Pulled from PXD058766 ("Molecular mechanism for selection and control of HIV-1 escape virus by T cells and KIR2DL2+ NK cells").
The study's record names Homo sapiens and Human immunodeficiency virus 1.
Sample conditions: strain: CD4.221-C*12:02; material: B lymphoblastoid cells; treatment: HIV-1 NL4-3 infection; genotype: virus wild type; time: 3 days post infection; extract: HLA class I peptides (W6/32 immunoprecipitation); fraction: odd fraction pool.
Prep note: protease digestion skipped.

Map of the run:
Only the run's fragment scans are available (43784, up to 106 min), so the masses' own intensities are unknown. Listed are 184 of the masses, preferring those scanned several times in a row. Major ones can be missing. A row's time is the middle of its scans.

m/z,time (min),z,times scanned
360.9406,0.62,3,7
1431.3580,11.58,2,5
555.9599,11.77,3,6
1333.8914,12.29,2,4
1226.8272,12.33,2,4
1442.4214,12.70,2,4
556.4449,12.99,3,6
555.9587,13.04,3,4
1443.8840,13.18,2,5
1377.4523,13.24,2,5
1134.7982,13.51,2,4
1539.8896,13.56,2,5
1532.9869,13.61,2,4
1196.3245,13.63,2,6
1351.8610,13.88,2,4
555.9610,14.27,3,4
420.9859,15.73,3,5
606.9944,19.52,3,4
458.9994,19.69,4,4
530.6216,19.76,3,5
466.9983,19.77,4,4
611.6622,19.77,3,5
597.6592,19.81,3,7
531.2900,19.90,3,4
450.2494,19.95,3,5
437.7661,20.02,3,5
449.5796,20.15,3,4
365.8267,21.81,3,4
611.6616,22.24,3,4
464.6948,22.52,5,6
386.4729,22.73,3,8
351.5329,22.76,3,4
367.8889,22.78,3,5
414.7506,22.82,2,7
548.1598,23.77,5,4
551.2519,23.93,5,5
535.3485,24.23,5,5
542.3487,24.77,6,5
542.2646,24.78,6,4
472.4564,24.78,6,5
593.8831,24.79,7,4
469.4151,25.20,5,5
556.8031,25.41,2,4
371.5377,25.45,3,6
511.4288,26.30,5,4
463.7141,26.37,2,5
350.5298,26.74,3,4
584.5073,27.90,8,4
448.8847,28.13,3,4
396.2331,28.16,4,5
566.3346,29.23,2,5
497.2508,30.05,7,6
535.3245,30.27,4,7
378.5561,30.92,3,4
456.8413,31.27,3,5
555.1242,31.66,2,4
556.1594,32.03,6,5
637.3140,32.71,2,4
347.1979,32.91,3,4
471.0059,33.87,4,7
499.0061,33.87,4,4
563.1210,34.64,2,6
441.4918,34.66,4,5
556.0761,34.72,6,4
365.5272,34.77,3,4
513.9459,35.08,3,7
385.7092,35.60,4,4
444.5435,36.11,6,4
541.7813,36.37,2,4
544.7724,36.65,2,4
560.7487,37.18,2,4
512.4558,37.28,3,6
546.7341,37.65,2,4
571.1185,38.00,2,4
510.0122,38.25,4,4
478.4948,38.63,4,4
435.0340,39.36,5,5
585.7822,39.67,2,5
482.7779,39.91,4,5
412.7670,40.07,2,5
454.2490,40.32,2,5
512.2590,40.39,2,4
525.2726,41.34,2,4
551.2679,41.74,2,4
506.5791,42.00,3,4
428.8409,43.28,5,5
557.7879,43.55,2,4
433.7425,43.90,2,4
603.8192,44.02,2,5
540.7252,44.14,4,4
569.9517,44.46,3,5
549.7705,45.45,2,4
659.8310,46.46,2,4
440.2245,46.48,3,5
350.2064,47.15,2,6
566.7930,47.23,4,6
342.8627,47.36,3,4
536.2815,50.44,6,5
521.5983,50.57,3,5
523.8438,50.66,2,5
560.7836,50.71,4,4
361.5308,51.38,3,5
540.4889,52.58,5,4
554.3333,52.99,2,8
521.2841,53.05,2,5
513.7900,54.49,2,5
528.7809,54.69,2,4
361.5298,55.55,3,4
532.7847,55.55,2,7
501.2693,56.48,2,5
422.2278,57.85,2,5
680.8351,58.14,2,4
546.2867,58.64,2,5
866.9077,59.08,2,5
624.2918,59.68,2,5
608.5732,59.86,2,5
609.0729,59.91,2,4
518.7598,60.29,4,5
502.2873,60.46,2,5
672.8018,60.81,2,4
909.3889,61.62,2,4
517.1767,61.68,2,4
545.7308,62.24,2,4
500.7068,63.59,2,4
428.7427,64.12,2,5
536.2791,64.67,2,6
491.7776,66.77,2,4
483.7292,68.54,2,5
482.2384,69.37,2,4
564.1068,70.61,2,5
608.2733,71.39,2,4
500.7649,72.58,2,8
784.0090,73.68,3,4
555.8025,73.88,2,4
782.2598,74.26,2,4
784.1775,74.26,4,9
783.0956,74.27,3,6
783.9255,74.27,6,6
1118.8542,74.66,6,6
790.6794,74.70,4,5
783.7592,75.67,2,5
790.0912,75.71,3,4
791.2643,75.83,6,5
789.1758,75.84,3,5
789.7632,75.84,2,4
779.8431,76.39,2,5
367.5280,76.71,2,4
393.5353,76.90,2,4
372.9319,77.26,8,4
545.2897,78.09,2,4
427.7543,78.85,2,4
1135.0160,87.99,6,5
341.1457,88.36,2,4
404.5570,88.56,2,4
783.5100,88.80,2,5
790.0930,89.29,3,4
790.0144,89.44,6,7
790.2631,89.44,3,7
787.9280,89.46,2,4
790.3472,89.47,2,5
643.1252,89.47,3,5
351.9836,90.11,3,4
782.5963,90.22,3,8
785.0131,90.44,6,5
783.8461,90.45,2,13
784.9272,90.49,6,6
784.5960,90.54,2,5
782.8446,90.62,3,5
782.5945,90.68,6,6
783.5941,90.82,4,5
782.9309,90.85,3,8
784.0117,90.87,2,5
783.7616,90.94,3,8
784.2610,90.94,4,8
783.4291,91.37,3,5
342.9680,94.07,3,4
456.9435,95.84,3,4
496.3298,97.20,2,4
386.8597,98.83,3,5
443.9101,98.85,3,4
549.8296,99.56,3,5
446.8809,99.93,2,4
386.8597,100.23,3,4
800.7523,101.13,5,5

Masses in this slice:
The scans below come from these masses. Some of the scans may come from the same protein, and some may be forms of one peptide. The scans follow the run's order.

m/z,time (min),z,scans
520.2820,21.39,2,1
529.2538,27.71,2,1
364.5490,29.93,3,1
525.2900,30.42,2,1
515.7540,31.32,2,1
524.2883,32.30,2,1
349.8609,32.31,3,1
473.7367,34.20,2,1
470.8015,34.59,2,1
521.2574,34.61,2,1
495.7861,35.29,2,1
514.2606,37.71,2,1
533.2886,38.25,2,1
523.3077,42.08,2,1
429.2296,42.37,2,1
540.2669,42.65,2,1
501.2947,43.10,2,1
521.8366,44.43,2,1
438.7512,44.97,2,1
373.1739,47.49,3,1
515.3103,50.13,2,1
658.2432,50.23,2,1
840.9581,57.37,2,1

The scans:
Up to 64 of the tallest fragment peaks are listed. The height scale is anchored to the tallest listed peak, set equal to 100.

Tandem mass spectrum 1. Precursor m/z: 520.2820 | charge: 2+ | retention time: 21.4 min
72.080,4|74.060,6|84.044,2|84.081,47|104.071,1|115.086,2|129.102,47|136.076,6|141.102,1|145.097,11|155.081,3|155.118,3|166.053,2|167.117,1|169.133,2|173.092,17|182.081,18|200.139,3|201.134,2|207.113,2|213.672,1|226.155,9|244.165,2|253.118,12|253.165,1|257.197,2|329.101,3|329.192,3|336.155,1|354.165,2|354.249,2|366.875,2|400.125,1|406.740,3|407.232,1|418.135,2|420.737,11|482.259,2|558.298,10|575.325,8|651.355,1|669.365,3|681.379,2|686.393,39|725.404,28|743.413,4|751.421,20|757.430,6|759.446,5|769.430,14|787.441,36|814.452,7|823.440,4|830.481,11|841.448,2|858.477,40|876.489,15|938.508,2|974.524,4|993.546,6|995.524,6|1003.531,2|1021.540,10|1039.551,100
Possible identities: {"TARTQKTAY": 0.99}
Source protein: Eukaryotic translation initiation factor 3 subunit D (EIF3D, O15371)
Fragment matches:
74.060	a1
84.044	imm(Q-NH3)
84.081	imm(K-NH3)
136.076	imm(Y)
145.097	a2
155.081	b2-H2O
173.092	b2
182.081	y1
207.113	b4-NH3^2+
253.118	y2
329.192	b3
336.155	y3-H2O
354.165	y3
420.737	b8-H2O^2+
482.259	y4
558.298	b5
669.365	b6-NH3
686.393	b6
759.446	a7
769.430	b7-H2O
787.441	b7
830.481	a8
841.448	b8-NH3
858.477	b8
938.508	y8
1039.551	precursor

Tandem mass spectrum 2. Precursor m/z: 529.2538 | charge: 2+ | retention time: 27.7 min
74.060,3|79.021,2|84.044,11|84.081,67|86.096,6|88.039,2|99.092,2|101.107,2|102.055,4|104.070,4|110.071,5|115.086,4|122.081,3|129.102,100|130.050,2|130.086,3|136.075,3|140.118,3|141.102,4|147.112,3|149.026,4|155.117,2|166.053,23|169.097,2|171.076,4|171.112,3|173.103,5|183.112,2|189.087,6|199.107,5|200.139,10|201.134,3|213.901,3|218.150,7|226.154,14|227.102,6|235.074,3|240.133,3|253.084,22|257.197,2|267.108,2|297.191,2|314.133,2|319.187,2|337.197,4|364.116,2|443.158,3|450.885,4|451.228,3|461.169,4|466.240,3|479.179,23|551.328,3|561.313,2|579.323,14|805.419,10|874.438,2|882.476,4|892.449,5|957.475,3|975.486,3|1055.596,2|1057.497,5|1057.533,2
Possible identities: {"KAHELPESM(+15.99)": 0.99}
Source protein: Mucosa-associated lymphoid tissue lymphoma translocation protein 1 (MALT1, Q9UDY8)
Fragment matches:
84.044	imm(E-H2O)
84.081	imm(K-NH3)
86.096	imm(L/I)
101.107	a1
102.055	imm(E)
110.071	imm(H)
166.053	y1
183.112	b2-NH3
189.087	y2-CH4SO
200.139	b2
235.074	y2-H2O
253.084	y2
314.133	int(PES)
319.187	b3-H2O
337.197	b3
364.116	y3-H2O
451.228	int(AHEL)
461.169	y4-H2O
466.240	b4
479.179	y4
551.328	a5
561.313	b5-H2O
579.323	b5
805.419	b7
874.438	b8-H2O
892.449	b8
1057.497	precursor

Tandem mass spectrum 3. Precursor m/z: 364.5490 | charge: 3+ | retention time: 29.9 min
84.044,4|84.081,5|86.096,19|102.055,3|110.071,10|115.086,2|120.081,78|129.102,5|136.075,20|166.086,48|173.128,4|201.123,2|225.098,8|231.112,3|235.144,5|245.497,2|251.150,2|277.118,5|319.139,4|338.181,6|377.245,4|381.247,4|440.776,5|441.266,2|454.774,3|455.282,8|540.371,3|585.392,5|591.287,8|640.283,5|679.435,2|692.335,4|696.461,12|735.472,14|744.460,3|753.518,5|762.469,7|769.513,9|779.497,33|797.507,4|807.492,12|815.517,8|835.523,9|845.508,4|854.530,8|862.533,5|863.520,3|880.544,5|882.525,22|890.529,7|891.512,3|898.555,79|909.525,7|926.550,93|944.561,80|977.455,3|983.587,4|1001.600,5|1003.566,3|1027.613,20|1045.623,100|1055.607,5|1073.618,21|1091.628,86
Possible identities: {"AARRIKTEF": 0.98}
Source protein: Vacuolar protein sorting-associated protein 4B (VPS4B, O75351) (or a close relative)
Fragment matches:
84.044	imm(E-H2O)
84.081	imm(K-NH3)
86.096	imm(L/I)
102.055	imm(E)
115.086	a2
120.081	imm(F)
166.086	y1
277.118	y2-H2O
454.774	b8-H2O^2+
455.282	b4
679.435	b6-NH3
696.461	b6
769.513	a7
779.497	b7-H2O
797.507	b7
898.555	a8
909.525	b8-NH3
926.550	b8
1003.566	y8-NH3
1091.628	precursor

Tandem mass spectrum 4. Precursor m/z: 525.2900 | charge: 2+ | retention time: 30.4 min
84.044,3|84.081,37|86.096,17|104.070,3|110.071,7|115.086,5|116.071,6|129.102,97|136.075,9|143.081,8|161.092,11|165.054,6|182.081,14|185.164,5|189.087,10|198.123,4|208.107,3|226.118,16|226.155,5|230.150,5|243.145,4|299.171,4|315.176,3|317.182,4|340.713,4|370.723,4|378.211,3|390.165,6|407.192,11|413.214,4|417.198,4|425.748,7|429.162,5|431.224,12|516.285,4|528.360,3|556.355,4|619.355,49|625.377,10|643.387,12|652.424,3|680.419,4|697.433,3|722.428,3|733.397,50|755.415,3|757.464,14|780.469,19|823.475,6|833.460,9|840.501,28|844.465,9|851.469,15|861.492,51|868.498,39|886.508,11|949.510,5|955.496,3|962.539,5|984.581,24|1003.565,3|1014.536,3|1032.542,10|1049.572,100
Possible identities: {"STKNPRAIY": 0.99}
Source protein: MSL complex subunit 3 (MSL3, Q8N5Y2)
Fragment matches:
84.081	imm(K-NH3)
86.096	imm(L/I)
136.075	imm(Y)
161.092	a2
182.081	y1
189.087	b2
299.171	b3-H2O
317.182	b3
378.211	b7^2+
413.214	b4-H2O
425.748	b8-H2O^2+
431.224	b4
516.285	precursor-H2O^2+
619.355	y5
733.397	y6
755.415	b7
840.501	a8
844.465	y7-NH3
851.469	b8-NH3
861.492	y7
868.498	b8
962.539	y8
1049.572	precursor

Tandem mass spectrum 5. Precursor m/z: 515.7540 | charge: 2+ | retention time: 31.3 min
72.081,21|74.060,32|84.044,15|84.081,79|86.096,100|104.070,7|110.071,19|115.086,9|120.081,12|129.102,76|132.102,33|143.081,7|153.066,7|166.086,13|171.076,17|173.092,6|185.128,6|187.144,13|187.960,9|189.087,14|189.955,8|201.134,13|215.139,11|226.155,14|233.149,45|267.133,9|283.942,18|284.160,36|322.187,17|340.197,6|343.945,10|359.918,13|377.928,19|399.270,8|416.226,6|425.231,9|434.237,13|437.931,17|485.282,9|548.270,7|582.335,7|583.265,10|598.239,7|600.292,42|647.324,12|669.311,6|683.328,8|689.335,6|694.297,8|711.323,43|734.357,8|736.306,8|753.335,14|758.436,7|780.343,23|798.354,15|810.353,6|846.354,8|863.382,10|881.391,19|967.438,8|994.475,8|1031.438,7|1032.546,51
Possible identities: {"IAHNM(+15.99)QSTL": 0.99}
Source protein: Stomatin (STOM, P27105)
Fragment matches:
74.060	imm(T)
84.044	imm(Q-NH3)
86.096	imm(L/I)
110.071	imm(H)
132.102	y1
185.128	b2
215.139	y2-H2O
233.149	y2
322.187	b3
583.265	b5
647.324	b6-CH4SO
683.328	a6
694.297	b6-NH3
711.323	b6
734.357	b7-CH4SO
780.343	b7-H2O
798.354	b7
881.391	b8-H2O

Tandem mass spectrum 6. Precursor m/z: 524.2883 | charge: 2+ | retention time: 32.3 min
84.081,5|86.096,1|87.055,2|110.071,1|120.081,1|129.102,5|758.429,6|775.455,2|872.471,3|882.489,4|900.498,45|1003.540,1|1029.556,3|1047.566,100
Possible identities: {"ASNPRVTRF": 0.90}
Source protein: Histone chaperone ASF1B (ASF1B, Q9NVP2) (or a close relative)
Fragment matches:
87.055	imm(N)
120.081	imm(F)
758.429	y6-NH3
775.455	y6
872.471	y7-NH3
882.489	b8
1047.566	precursor

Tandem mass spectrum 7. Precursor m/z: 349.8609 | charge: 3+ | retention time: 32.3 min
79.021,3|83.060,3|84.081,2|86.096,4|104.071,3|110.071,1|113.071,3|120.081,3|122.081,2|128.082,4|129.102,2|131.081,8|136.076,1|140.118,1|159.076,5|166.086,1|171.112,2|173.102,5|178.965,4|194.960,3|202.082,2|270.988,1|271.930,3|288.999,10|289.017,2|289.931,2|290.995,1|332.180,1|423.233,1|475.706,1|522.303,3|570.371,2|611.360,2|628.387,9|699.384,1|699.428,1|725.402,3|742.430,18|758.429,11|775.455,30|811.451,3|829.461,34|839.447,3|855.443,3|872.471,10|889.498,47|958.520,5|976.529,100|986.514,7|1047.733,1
Possible identities: {"ASNPRVTRF": 0.99}
Source protein: Histone chaperone ASF1B (ASF1B, Q9NVP2) (or a close relative)
Fragment matches:
120.081	imm(F)
131.081	a2
159.076	b2
166.086	y1
202.082	int(SN)
423.233	y3
522.303	y4
758.429	y6-NH3
775.455	y6
872.471	y7-NH3
889.498	y7
958.520	y8-H2O
976.529	y8

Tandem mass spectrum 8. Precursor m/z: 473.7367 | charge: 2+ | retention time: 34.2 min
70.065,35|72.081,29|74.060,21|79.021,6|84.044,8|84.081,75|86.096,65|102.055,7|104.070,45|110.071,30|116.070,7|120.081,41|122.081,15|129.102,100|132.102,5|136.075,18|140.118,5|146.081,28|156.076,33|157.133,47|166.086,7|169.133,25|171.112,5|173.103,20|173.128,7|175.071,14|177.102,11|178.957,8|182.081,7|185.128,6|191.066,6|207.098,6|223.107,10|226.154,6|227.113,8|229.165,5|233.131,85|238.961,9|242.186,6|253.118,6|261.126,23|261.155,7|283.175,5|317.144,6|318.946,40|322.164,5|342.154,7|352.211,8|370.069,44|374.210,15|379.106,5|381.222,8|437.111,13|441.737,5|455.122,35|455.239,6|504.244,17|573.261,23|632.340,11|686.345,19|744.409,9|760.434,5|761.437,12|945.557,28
Possible identities: {"M(+15.99)IISGTTAH": 0.98}
Source protein: Endoplasmic reticulum aminopeptidase 2 (ERAP2, Q6P179)
Fragment matches:
74.060	imm(T)
86.096	imm(L/I)
110.071	imm(H)
156.076	y1
227.113	y2
233.131	a2
261.126	b2
374.210	b3
441.737	precursor-CH4SO^2+
573.261	y6
686.345	y7

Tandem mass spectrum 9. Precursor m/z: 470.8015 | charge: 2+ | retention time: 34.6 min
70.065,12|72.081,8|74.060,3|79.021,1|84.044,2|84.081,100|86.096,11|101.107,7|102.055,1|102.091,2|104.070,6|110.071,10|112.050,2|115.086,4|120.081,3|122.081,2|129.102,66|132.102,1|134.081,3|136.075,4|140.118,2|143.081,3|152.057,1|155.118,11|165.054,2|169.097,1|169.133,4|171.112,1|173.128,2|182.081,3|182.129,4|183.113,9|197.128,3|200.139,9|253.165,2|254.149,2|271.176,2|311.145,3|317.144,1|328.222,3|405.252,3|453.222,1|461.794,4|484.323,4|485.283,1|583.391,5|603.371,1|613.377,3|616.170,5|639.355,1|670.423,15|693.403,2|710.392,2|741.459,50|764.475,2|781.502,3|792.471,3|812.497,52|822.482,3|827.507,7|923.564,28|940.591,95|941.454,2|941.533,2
Possible identities: {"KAASVRPVL": 0.99}
Source protein: Vacuolar protein sorting-associated protein 16 homolog (VPS16, Q9H269)
Fragment matches:
70.065	imm(P)
72.081	imm(V)
84.081	imm(K-NH3)
86.096	imm(L/I)
101.107	a1
132.102	y1
182.129	b2-H2O
183.113	b2-NH3
200.139	b2
253.165	b3-H2O
254.149	b3-NH3
271.176	b3
328.222	y3
405.252	b8^2+
461.794	precursor-H2O^2+
484.323	y4
583.391	y5
613.377	b6
670.423	y6
693.403	b7-NH3
741.459	y7
792.471	b8-NH3
812.497	y8
940.591	precursor

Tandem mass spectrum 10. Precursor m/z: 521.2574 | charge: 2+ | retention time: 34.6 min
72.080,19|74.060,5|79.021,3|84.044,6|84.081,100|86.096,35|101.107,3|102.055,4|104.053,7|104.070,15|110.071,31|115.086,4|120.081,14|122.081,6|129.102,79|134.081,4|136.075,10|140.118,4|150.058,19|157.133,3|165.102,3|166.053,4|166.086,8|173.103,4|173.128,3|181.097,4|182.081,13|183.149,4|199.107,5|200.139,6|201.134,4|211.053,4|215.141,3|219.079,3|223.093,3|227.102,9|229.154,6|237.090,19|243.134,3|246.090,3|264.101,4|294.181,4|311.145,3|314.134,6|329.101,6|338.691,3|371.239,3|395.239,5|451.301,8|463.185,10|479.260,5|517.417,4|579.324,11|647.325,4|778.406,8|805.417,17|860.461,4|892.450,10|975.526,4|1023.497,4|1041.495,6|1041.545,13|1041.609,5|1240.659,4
Against scan 2, this peptide measures about 15.99 Da lighter. The peaks in common include scan 2's b2, b5, b7 and b8. Shifted by that mass: that scan's y1 to 150.058, y2 to 237.090, y4 to 463.185.
Possible identities: {"KAHELPESM": 0.99}
Source protein: Mucosa-associated lymphoid tissue lymphoma translocation protein 1 (MALT1, Q9UDY8)
Fragment matches:
84.044	imm(E-H2O)
84.081	imm(K-NH3)
86.096	imm(L/I)
101.107	a1
102.055	imm(E)
104.053	imm(M)
110.071	imm(H)
150.058	y1
200.139	b2
219.079	y2-H2O
237.090	y2
314.134	int(PES)
338.691	b6^2+
463.185	y4
579.324	b5
805.417	b7
892.450	b8
1041.495	precursor

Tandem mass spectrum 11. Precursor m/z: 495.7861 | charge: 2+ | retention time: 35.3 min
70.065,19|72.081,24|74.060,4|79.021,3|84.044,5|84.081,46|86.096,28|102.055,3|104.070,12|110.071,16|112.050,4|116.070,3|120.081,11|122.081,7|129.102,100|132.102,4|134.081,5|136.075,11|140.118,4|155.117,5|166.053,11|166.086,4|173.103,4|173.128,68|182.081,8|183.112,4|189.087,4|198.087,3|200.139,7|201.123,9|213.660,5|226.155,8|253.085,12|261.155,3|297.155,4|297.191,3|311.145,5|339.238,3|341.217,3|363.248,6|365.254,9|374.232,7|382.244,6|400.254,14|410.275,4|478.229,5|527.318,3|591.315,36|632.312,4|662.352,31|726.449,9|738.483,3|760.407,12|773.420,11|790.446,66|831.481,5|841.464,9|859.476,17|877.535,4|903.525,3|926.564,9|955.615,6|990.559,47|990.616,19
Possible identities: {"SIKAPKISM(+15.99)": 0.99}
Source protein: Neuroblast differentiation-associated protein AHNAK (AHNAK, Q09666)
Fragment matches:
70.065	imm(P)
84.081	imm(K-NH3)
86.096	imm(L/I)
102.055	y1-CH4SO
166.053	y1
173.128	a2
183.112	b2-H2O
189.087	y2-CH4SO
201.123	b2
253.085	y2
297.191	int(KAP)
339.238	int(PKI)
382.244	b4-H2O
400.254	b4
410.275	int(IKAP)
527.318	y5-CH4SO
591.315	y5
662.352	y6
726.449	y7-CH4SO
738.483	b7
773.420	y7-NH3
790.446	y7
903.525	y8
990.559	precursor

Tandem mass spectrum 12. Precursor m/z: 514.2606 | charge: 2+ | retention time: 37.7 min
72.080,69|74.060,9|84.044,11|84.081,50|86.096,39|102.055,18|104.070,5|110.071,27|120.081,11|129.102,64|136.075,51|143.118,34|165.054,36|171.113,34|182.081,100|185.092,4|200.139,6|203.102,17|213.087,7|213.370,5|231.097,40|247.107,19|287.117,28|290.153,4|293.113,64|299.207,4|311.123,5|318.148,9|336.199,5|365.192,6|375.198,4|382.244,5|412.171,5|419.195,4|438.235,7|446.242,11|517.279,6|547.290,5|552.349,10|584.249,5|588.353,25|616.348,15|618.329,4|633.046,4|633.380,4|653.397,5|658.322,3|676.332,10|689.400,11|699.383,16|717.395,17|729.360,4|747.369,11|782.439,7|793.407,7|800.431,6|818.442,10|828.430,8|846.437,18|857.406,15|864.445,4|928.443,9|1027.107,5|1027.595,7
Possible identities: {"VAKM(+15.99)GITEY": 0.99}
Source protein: Isoleucine--tRNA ligase, cytoplasmic (IARS1, P41252)
Fragment matches:
72.080	imm(V)
74.060	imm(T)
84.044	imm(E-H2O)
84.081	imm(K-NH3)
86.096	imm(L/I)
102.055	imm(E)
136.075	imm(Y)
143.118	a2
171.113	b2
182.081	y1
200.139	int(AK)
203.102	int(TE-CO)
213.087	int(TE-H2O)
231.097	int(TE)
293.113	y2-H2O
299.207	b3
311.123	y2
318.148	int(M(+15.99)GI)
382.244	b4-CH4SO
412.171	y3
419.195	int(M(+15.99)GIT)
446.242	b4
552.349	b6-CH4SO
588.353	a6
616.348	b6
653.397	b7-CH4SO
689.400	a7
699.383	b7-H2O
717.395	b7
782.439	b8-CH4SO
793.407	y7-CH4SO
818.442	a8
828.430	b8-H2O
846.437	b8
857.406	y7
864.445	y8-CH4SO
928.443	y8

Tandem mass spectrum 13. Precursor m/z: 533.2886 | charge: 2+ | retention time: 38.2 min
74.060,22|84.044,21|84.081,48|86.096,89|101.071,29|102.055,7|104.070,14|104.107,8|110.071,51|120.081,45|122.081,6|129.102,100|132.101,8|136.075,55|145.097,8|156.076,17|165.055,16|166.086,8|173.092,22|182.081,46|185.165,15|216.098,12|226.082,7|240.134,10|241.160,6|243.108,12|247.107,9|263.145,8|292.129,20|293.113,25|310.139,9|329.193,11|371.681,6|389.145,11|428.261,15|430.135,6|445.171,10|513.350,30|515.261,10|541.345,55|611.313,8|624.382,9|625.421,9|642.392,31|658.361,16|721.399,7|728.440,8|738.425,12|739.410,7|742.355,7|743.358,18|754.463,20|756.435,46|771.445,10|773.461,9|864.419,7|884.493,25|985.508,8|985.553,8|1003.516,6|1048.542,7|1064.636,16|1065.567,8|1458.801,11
Possible identities: {"TARVITNQY": 0.99}
Source protein: PDZ and LIM domain protein 1 (PDLIM1, O00151)
Fragment matches:
74.060	a1
84.044	imm(Q-NH3)
86.096	imm(L/I)
101.071	imm(Q)
136.075	imm(Y)
145.097	a2
173.092	b2
182.081	y1
216.098	int(TN)
243.108	int(NQ)
292.129	y2-H2O
293.113	y2-NH3
310.139	y2
329.193	b3
428.261	b4
513.350	a5
541.345	b5
624.382	b6-H2O
642.392	b6
728.440	a7
738.425	b7-H2O
739.410	b7-NH3
756.435	b7
884.493	b8
1065.567	precursor

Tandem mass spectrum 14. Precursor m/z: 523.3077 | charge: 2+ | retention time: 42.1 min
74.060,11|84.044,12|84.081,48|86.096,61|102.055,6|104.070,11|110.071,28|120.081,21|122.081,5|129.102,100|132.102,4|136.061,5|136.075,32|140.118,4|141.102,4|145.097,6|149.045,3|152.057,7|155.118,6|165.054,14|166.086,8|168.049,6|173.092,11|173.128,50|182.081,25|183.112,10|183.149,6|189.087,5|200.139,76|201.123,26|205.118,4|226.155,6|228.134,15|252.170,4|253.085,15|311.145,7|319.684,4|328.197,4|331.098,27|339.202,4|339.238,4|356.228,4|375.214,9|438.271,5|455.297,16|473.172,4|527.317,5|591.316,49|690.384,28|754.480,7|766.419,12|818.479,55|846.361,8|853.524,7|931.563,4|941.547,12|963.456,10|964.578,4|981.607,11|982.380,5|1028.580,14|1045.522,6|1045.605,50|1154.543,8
Possible identities: {"NIKVPKISM(+15.99)": 0.99}
Source protein: Neuroblast differentiation-associated protein AHNAK (AHNAK, Q09666)
Fragment matches:
84.081	imm(K-NH3)
86.096	imm(L/I)
102.055	y1-CH4SO
189.087	y2-CH4SO
200.139	a2
228.134	b2
253.085	y2
339.202	b3-NH3
339.238	int(PKI)
356.228	b3
438.271	b4-NH3
455.297	b4
527.317	y5-CH4SO
591.316	y5
690.384	y6
754.480	y7-CH4SO
818.479	y7
931.563	y8
1045.605	precursor

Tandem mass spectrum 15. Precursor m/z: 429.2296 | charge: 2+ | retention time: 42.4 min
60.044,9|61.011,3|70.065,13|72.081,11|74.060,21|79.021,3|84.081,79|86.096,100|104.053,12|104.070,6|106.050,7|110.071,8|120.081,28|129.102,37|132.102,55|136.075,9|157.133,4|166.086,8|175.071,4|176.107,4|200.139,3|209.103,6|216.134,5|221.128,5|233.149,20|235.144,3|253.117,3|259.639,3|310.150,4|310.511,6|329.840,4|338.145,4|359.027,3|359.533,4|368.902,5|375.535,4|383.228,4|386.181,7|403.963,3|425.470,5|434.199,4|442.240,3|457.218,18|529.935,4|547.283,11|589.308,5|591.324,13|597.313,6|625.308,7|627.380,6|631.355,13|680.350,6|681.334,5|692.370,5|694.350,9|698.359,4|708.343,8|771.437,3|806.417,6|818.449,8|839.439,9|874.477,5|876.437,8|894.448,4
Possible identities: {"FTHAPATL": 0.90}
Source protein: Activator of 90 kDa heat shock protein ATPase homolog 1 (AHSA1, O95433)
Fragment matches:
70.065	imm(P)
74.060	imm(T)
86.096	imm(L/I)
110.071	imm(H)
120.081	imm(F)
132.102	y1
209.103	int(HA)
221.128	a2
233.149	y2
310.150	int(THA)
383.228	y4-H2O
386.181	b3
457.218	b4
591.324	y6-H2O
597.313	a6
625.308	b6
692.370	y7-H2O
708.343	b7-H2O

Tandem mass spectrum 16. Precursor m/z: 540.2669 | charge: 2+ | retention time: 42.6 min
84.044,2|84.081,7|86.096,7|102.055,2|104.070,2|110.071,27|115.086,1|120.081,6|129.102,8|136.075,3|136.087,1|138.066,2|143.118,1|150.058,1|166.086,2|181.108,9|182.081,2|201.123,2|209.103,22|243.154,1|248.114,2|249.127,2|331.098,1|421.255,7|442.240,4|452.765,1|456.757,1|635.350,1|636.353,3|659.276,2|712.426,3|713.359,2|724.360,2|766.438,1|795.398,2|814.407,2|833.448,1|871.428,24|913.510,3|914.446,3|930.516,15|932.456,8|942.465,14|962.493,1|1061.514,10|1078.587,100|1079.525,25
Possible identities: {"HAGTYEVRF": 0.99}
Source protein: Translocon-associated protein subunit delta (SSR4, P51571)
Fragment matches:
84.044	imm(E-H2O)
102.055	imm(E)
110.071	imm(H)
120.081	imm(F)
136.075	imm(Y)
166.086	y1
181.108	a2
209.103	b2
248.114	b3-H2O
421.255	y3
659.276	b6
713.359	y5
814.407	y6
871.428	y7
914.446	b8
942.465	y8
1079.525	precursor

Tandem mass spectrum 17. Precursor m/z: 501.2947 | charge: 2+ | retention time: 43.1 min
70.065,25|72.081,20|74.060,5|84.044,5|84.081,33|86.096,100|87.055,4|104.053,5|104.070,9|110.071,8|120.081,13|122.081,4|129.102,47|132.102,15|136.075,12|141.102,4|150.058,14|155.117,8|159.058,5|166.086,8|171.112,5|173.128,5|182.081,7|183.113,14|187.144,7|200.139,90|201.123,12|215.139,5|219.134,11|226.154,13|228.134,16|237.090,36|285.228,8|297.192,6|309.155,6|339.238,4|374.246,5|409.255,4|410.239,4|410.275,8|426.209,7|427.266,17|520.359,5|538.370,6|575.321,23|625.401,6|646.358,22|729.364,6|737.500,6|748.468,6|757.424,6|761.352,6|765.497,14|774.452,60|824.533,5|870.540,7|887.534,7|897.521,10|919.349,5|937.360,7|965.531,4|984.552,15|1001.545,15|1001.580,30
Possible identities: {"NIKAPKISM": 0.99}
Source protein: Neuroblast differentiation-associated protein AHNAK (AHNAK, Q09666)
Fragment matches:
70.065	imm(P)
84.081	imm(K-NH3)
86.096	imm(L/I)
87.055	a1
104.053	imm(M)
150.058	y1
173.128	int(IS-CO)
183.113	int(IS-H2O)
200.139	a2
201.123	int(IS)
226.154	int(PK)
228.134	b2
237.090	y2
297.192	int(KAP)
339.238	int(PKI)
374.246	b7-H2O^2+
409.255	b4-H2O
410.239	b4-NH3
410.275	int(IKAP)
427.266	b4
575.321	y5
646.358	y6
737.500	a7
748.468	b7-NH3
757.424	y7-NH3
765.497	b7
774.452	y7
887.534	y8
1001.580	precursor

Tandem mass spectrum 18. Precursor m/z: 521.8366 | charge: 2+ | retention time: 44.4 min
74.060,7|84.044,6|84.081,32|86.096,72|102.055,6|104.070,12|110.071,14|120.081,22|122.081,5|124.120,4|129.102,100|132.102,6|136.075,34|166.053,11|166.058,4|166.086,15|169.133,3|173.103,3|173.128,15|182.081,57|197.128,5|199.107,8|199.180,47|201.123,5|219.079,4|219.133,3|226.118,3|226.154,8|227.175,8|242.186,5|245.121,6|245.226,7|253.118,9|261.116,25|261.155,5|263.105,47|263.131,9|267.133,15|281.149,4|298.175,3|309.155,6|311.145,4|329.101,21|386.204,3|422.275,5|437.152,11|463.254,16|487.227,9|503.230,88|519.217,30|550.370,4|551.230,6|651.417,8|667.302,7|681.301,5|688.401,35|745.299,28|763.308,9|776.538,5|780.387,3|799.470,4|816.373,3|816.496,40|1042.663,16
Possible identities: {"LIKPKPVTF": 0.99}
Source protein: BRCA2-interacting transcriptional repressor EMSY (EMSY, Q7Z589)
Fragment matches:
74.060	imm(T)
84.081	imm(K-NH3)
86.096	imm(L/I)
120.081	imm(F)
166.086	y1
199.180	a2
227.175	b2
267.133	y2
298.175	int(PVT)
422.275	int(PKPV)
463.254	y4
688.401	y6
776.538	b7
799.470	y7-NH3
816.496	y7
1042.663	precursor

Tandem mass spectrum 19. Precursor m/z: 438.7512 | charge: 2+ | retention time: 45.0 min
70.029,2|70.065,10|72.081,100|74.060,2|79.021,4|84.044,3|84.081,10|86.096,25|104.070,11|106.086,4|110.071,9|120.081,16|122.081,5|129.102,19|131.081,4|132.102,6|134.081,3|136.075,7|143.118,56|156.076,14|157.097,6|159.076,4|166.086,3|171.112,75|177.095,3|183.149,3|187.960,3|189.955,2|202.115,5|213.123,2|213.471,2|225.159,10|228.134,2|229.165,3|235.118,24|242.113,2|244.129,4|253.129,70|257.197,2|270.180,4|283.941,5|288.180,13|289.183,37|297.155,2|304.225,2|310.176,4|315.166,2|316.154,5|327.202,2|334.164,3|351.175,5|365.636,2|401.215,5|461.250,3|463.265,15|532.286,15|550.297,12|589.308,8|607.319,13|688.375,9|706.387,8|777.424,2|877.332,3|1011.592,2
Possible identities: {"VAVGSPIPH": 0.99}
Source protein: Mucosa-associated lymphoid tissue lymphoma translocation protein 1 (MALT1, Q9UDY8)
Fragment matches:
70.065	imm(P)
72.081	imm(V)
86.096	imm(L/I)
110.071	imm(H)
129.102	int(VG-CO)
143.118	a2
156.076	y1
157.097	int(VG)
171.112	b2
228.134	int(AVG)
235.118	y2-H2O
242.113	int(GSP)
244.129	int(VGS)
253.129	y2
270.180	b3
315.166	int(AVGS)
327.202	b4
463.265	y4
532.286	y5-H2O
550.297	y5
589.308	y6-H2O
607.319	y6
688.375	y7-H2O
706.387	y7
777.424	y8

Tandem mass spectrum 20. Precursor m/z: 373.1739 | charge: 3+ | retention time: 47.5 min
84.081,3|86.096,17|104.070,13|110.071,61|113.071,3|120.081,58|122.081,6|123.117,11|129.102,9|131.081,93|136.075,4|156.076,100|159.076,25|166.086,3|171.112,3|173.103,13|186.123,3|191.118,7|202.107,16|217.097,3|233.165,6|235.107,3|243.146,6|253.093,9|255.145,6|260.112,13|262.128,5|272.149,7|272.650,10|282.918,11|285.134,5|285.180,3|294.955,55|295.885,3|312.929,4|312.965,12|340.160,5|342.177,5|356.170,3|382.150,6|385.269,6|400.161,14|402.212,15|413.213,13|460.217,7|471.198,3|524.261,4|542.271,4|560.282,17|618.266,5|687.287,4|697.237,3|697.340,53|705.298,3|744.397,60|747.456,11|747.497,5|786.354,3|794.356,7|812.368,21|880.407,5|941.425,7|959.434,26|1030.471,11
Possible identities: {"SAFDHFASVH": 0.99}
Source protein: Intraflagellar transport protein 25 homolog (IFT25, Q9Y547)
Fragment matches:
110.071	imm(H)
120.081	imm(F)
131.081	a2
156.076	y1
159.076	b2
253.093	int(DH)
255.145	y2
285.134	int(HF)
342.177	y3
356.170	int(HFA)
400.161	int(FDH)
413.213	y4
471.198	int(AFDH)
542.271	y5-H2O
560.282	y5
687.287	b6-H2O
697.340	y6
705.298	b6
794.356	y7-H2O
812.368	y7
941.425	y8-H2O
959.434	y8
1030.471	y9

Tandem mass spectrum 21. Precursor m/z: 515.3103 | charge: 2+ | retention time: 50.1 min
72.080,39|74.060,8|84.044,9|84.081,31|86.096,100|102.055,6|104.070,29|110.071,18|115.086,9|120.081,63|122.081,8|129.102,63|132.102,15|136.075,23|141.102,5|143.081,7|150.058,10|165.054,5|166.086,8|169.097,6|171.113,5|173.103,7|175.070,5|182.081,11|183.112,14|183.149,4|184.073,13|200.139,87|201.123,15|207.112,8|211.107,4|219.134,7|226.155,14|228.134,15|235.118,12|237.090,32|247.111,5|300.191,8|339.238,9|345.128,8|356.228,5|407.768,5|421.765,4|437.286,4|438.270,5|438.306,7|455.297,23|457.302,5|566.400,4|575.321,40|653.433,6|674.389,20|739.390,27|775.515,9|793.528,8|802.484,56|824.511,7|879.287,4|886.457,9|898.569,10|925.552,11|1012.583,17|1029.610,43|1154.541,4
Relative to scan 14, the neutral mass is about 15.99 Da lighter. The peaks in common include that scan's b2, b3 and b4. Moved by the same mass: that scan's y2 to 237.090, y5 to 575.321, y6 to 674.389, y7 to 802.484.
Possible identities: {"NIKVPKISM": 0.99}
Source protein: Neuroblast differentiation-associated protein AHNAK (AHNAK, Q09666)
Fragment matches:
72.080	imm(V)
84.081	imm(K-NH3)
86.096	imm(L/I)
150.058	y1
183.112	int(IS-H2O)
200.139	a2
201.123	int(IS)
211.107	b2-NH3
226.155	int(PK)
228.134	b2
237.090	y2
339.238	int(PKI)
356.228	b3
437.286	b4-H2O
438.270	b4-NH3
438.306	int(IKVP)
455.297	b4
575.321	y5
674.389	y6
775.515	b7-H2O
793.528	b7
802.484	y7
1029.610	precursor

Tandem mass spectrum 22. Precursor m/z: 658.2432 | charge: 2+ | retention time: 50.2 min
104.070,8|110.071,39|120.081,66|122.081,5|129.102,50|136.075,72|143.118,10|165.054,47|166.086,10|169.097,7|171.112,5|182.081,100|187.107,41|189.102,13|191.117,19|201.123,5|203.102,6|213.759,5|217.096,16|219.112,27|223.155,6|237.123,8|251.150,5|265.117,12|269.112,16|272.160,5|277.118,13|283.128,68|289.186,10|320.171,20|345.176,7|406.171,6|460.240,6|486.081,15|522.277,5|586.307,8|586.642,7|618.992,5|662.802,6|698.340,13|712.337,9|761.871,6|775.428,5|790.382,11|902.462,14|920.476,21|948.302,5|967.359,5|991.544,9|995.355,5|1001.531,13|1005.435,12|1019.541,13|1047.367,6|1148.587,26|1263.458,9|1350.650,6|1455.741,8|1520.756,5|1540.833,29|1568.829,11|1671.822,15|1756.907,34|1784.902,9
Possible identities: none found

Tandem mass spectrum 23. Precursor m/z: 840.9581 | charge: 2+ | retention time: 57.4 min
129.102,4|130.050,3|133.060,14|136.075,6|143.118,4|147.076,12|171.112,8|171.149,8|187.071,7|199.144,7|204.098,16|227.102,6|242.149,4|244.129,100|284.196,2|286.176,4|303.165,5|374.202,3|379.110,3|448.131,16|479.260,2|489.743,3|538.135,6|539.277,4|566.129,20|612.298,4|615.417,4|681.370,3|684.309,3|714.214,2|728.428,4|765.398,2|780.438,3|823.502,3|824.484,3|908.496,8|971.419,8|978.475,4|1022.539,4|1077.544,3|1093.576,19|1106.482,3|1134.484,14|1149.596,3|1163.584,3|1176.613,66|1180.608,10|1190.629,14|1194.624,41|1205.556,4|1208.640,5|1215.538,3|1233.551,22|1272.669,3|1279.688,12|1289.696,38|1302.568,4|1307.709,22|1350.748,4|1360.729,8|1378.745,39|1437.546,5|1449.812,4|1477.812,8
Possible identities: {"VVYYRVQNATLAVAN": 0.99}
Source protein: Stomatin (STOM, P27105)
Fragment matches:
133.060	y1
136.075	imm(Y)
143.118	int(AV-CO)
171.112	int(AV)
171.149	a2
187.071	y2-NH3
199.144	b2
204.098	y2
242.149	int(AVA)
284.196	int(LAV)
286.176	int(ATL)
303.165	y3
374.202	y4
681.370	b5
780.438	b6
908.496	b7
1022.539	b8
1093.576	b9
1176.613	b10-H2O
1194.624	b10
1289.696	b11-H2O
1307.709	b11
1350.748	a12
1360.729	b12-H2O
1378.745	b12
1449.812	a13
1477.812	b13

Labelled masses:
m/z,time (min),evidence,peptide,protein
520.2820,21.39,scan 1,TARTQKTAY,EIF3D
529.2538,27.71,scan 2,KAHELPESM(+15.99),MALT1
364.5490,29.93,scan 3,AARRIKTEF,VPS4B (or a close relative)
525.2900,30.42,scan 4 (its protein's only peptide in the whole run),STKNPRAIY,MSL3 (rests on one peptide)
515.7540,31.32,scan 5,IAHNM(+15.99)QSTL,STOM
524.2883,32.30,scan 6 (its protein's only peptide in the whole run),ASNPRVTRF,ASF1B (or a close relative) (rests on one peptide)
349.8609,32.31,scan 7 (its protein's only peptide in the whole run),ASNPRVTRF,ASF1B (or a close relative) (rests on one peptide)
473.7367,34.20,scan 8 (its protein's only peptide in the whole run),M(+15.99)IISGTTAH,ERAP2 (rests on one peptide)
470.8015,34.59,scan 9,KAASVRPVL,VPS16
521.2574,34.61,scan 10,KAHELPESM,MALT1
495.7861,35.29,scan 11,SIKAPKISM(+15.99),AHNAK
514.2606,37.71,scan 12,VAKM(+15.99)GITEY,IARS1
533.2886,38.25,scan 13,TARVITNQY,PDLIM1
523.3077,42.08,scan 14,NIKVPKISM(+15.99),AHNAK
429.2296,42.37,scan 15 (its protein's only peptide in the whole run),FTHAPATL,AHSA1 (rests on one peptide)
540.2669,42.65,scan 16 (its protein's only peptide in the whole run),HAGTYEVRF,SSR4 (rests on one peptide)
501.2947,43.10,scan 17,NIKAPKISM,AHNAK
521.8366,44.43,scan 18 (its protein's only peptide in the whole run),LIKPKPVTF,EMSY (rests on one peptide)
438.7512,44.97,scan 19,VAVGSPIPH,MALT1
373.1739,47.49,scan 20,SAFDHFASVH,IFT25
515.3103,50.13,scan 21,NIKVPKISM,AHNAK
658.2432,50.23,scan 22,unassigned,-
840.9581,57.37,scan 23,VVYYRVQNATLAVAN,STOM

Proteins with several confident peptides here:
- Scans 2, 10 and 19: 2 peptides of Mucosa-associated lymphoid tissue lymphoma translocation protein 1 (MALT1, Q9UDY8). These scans cover residues 249-257 and 582-590 of its 824 residues.
- Scans 5 and 23: 2 peptides of Stomatin (STOM, P27105). These scans cover residues 121-135 and 170-178 of its 288 residues.
- Scans 11, 14, 17 and 21: 3 peptides of Neuroblast differentiation-associated protein AHNAK (AHNAK, Q09666). These scans cover residues 812-820, 940-948 and 4715-4723 of its 5890 residues.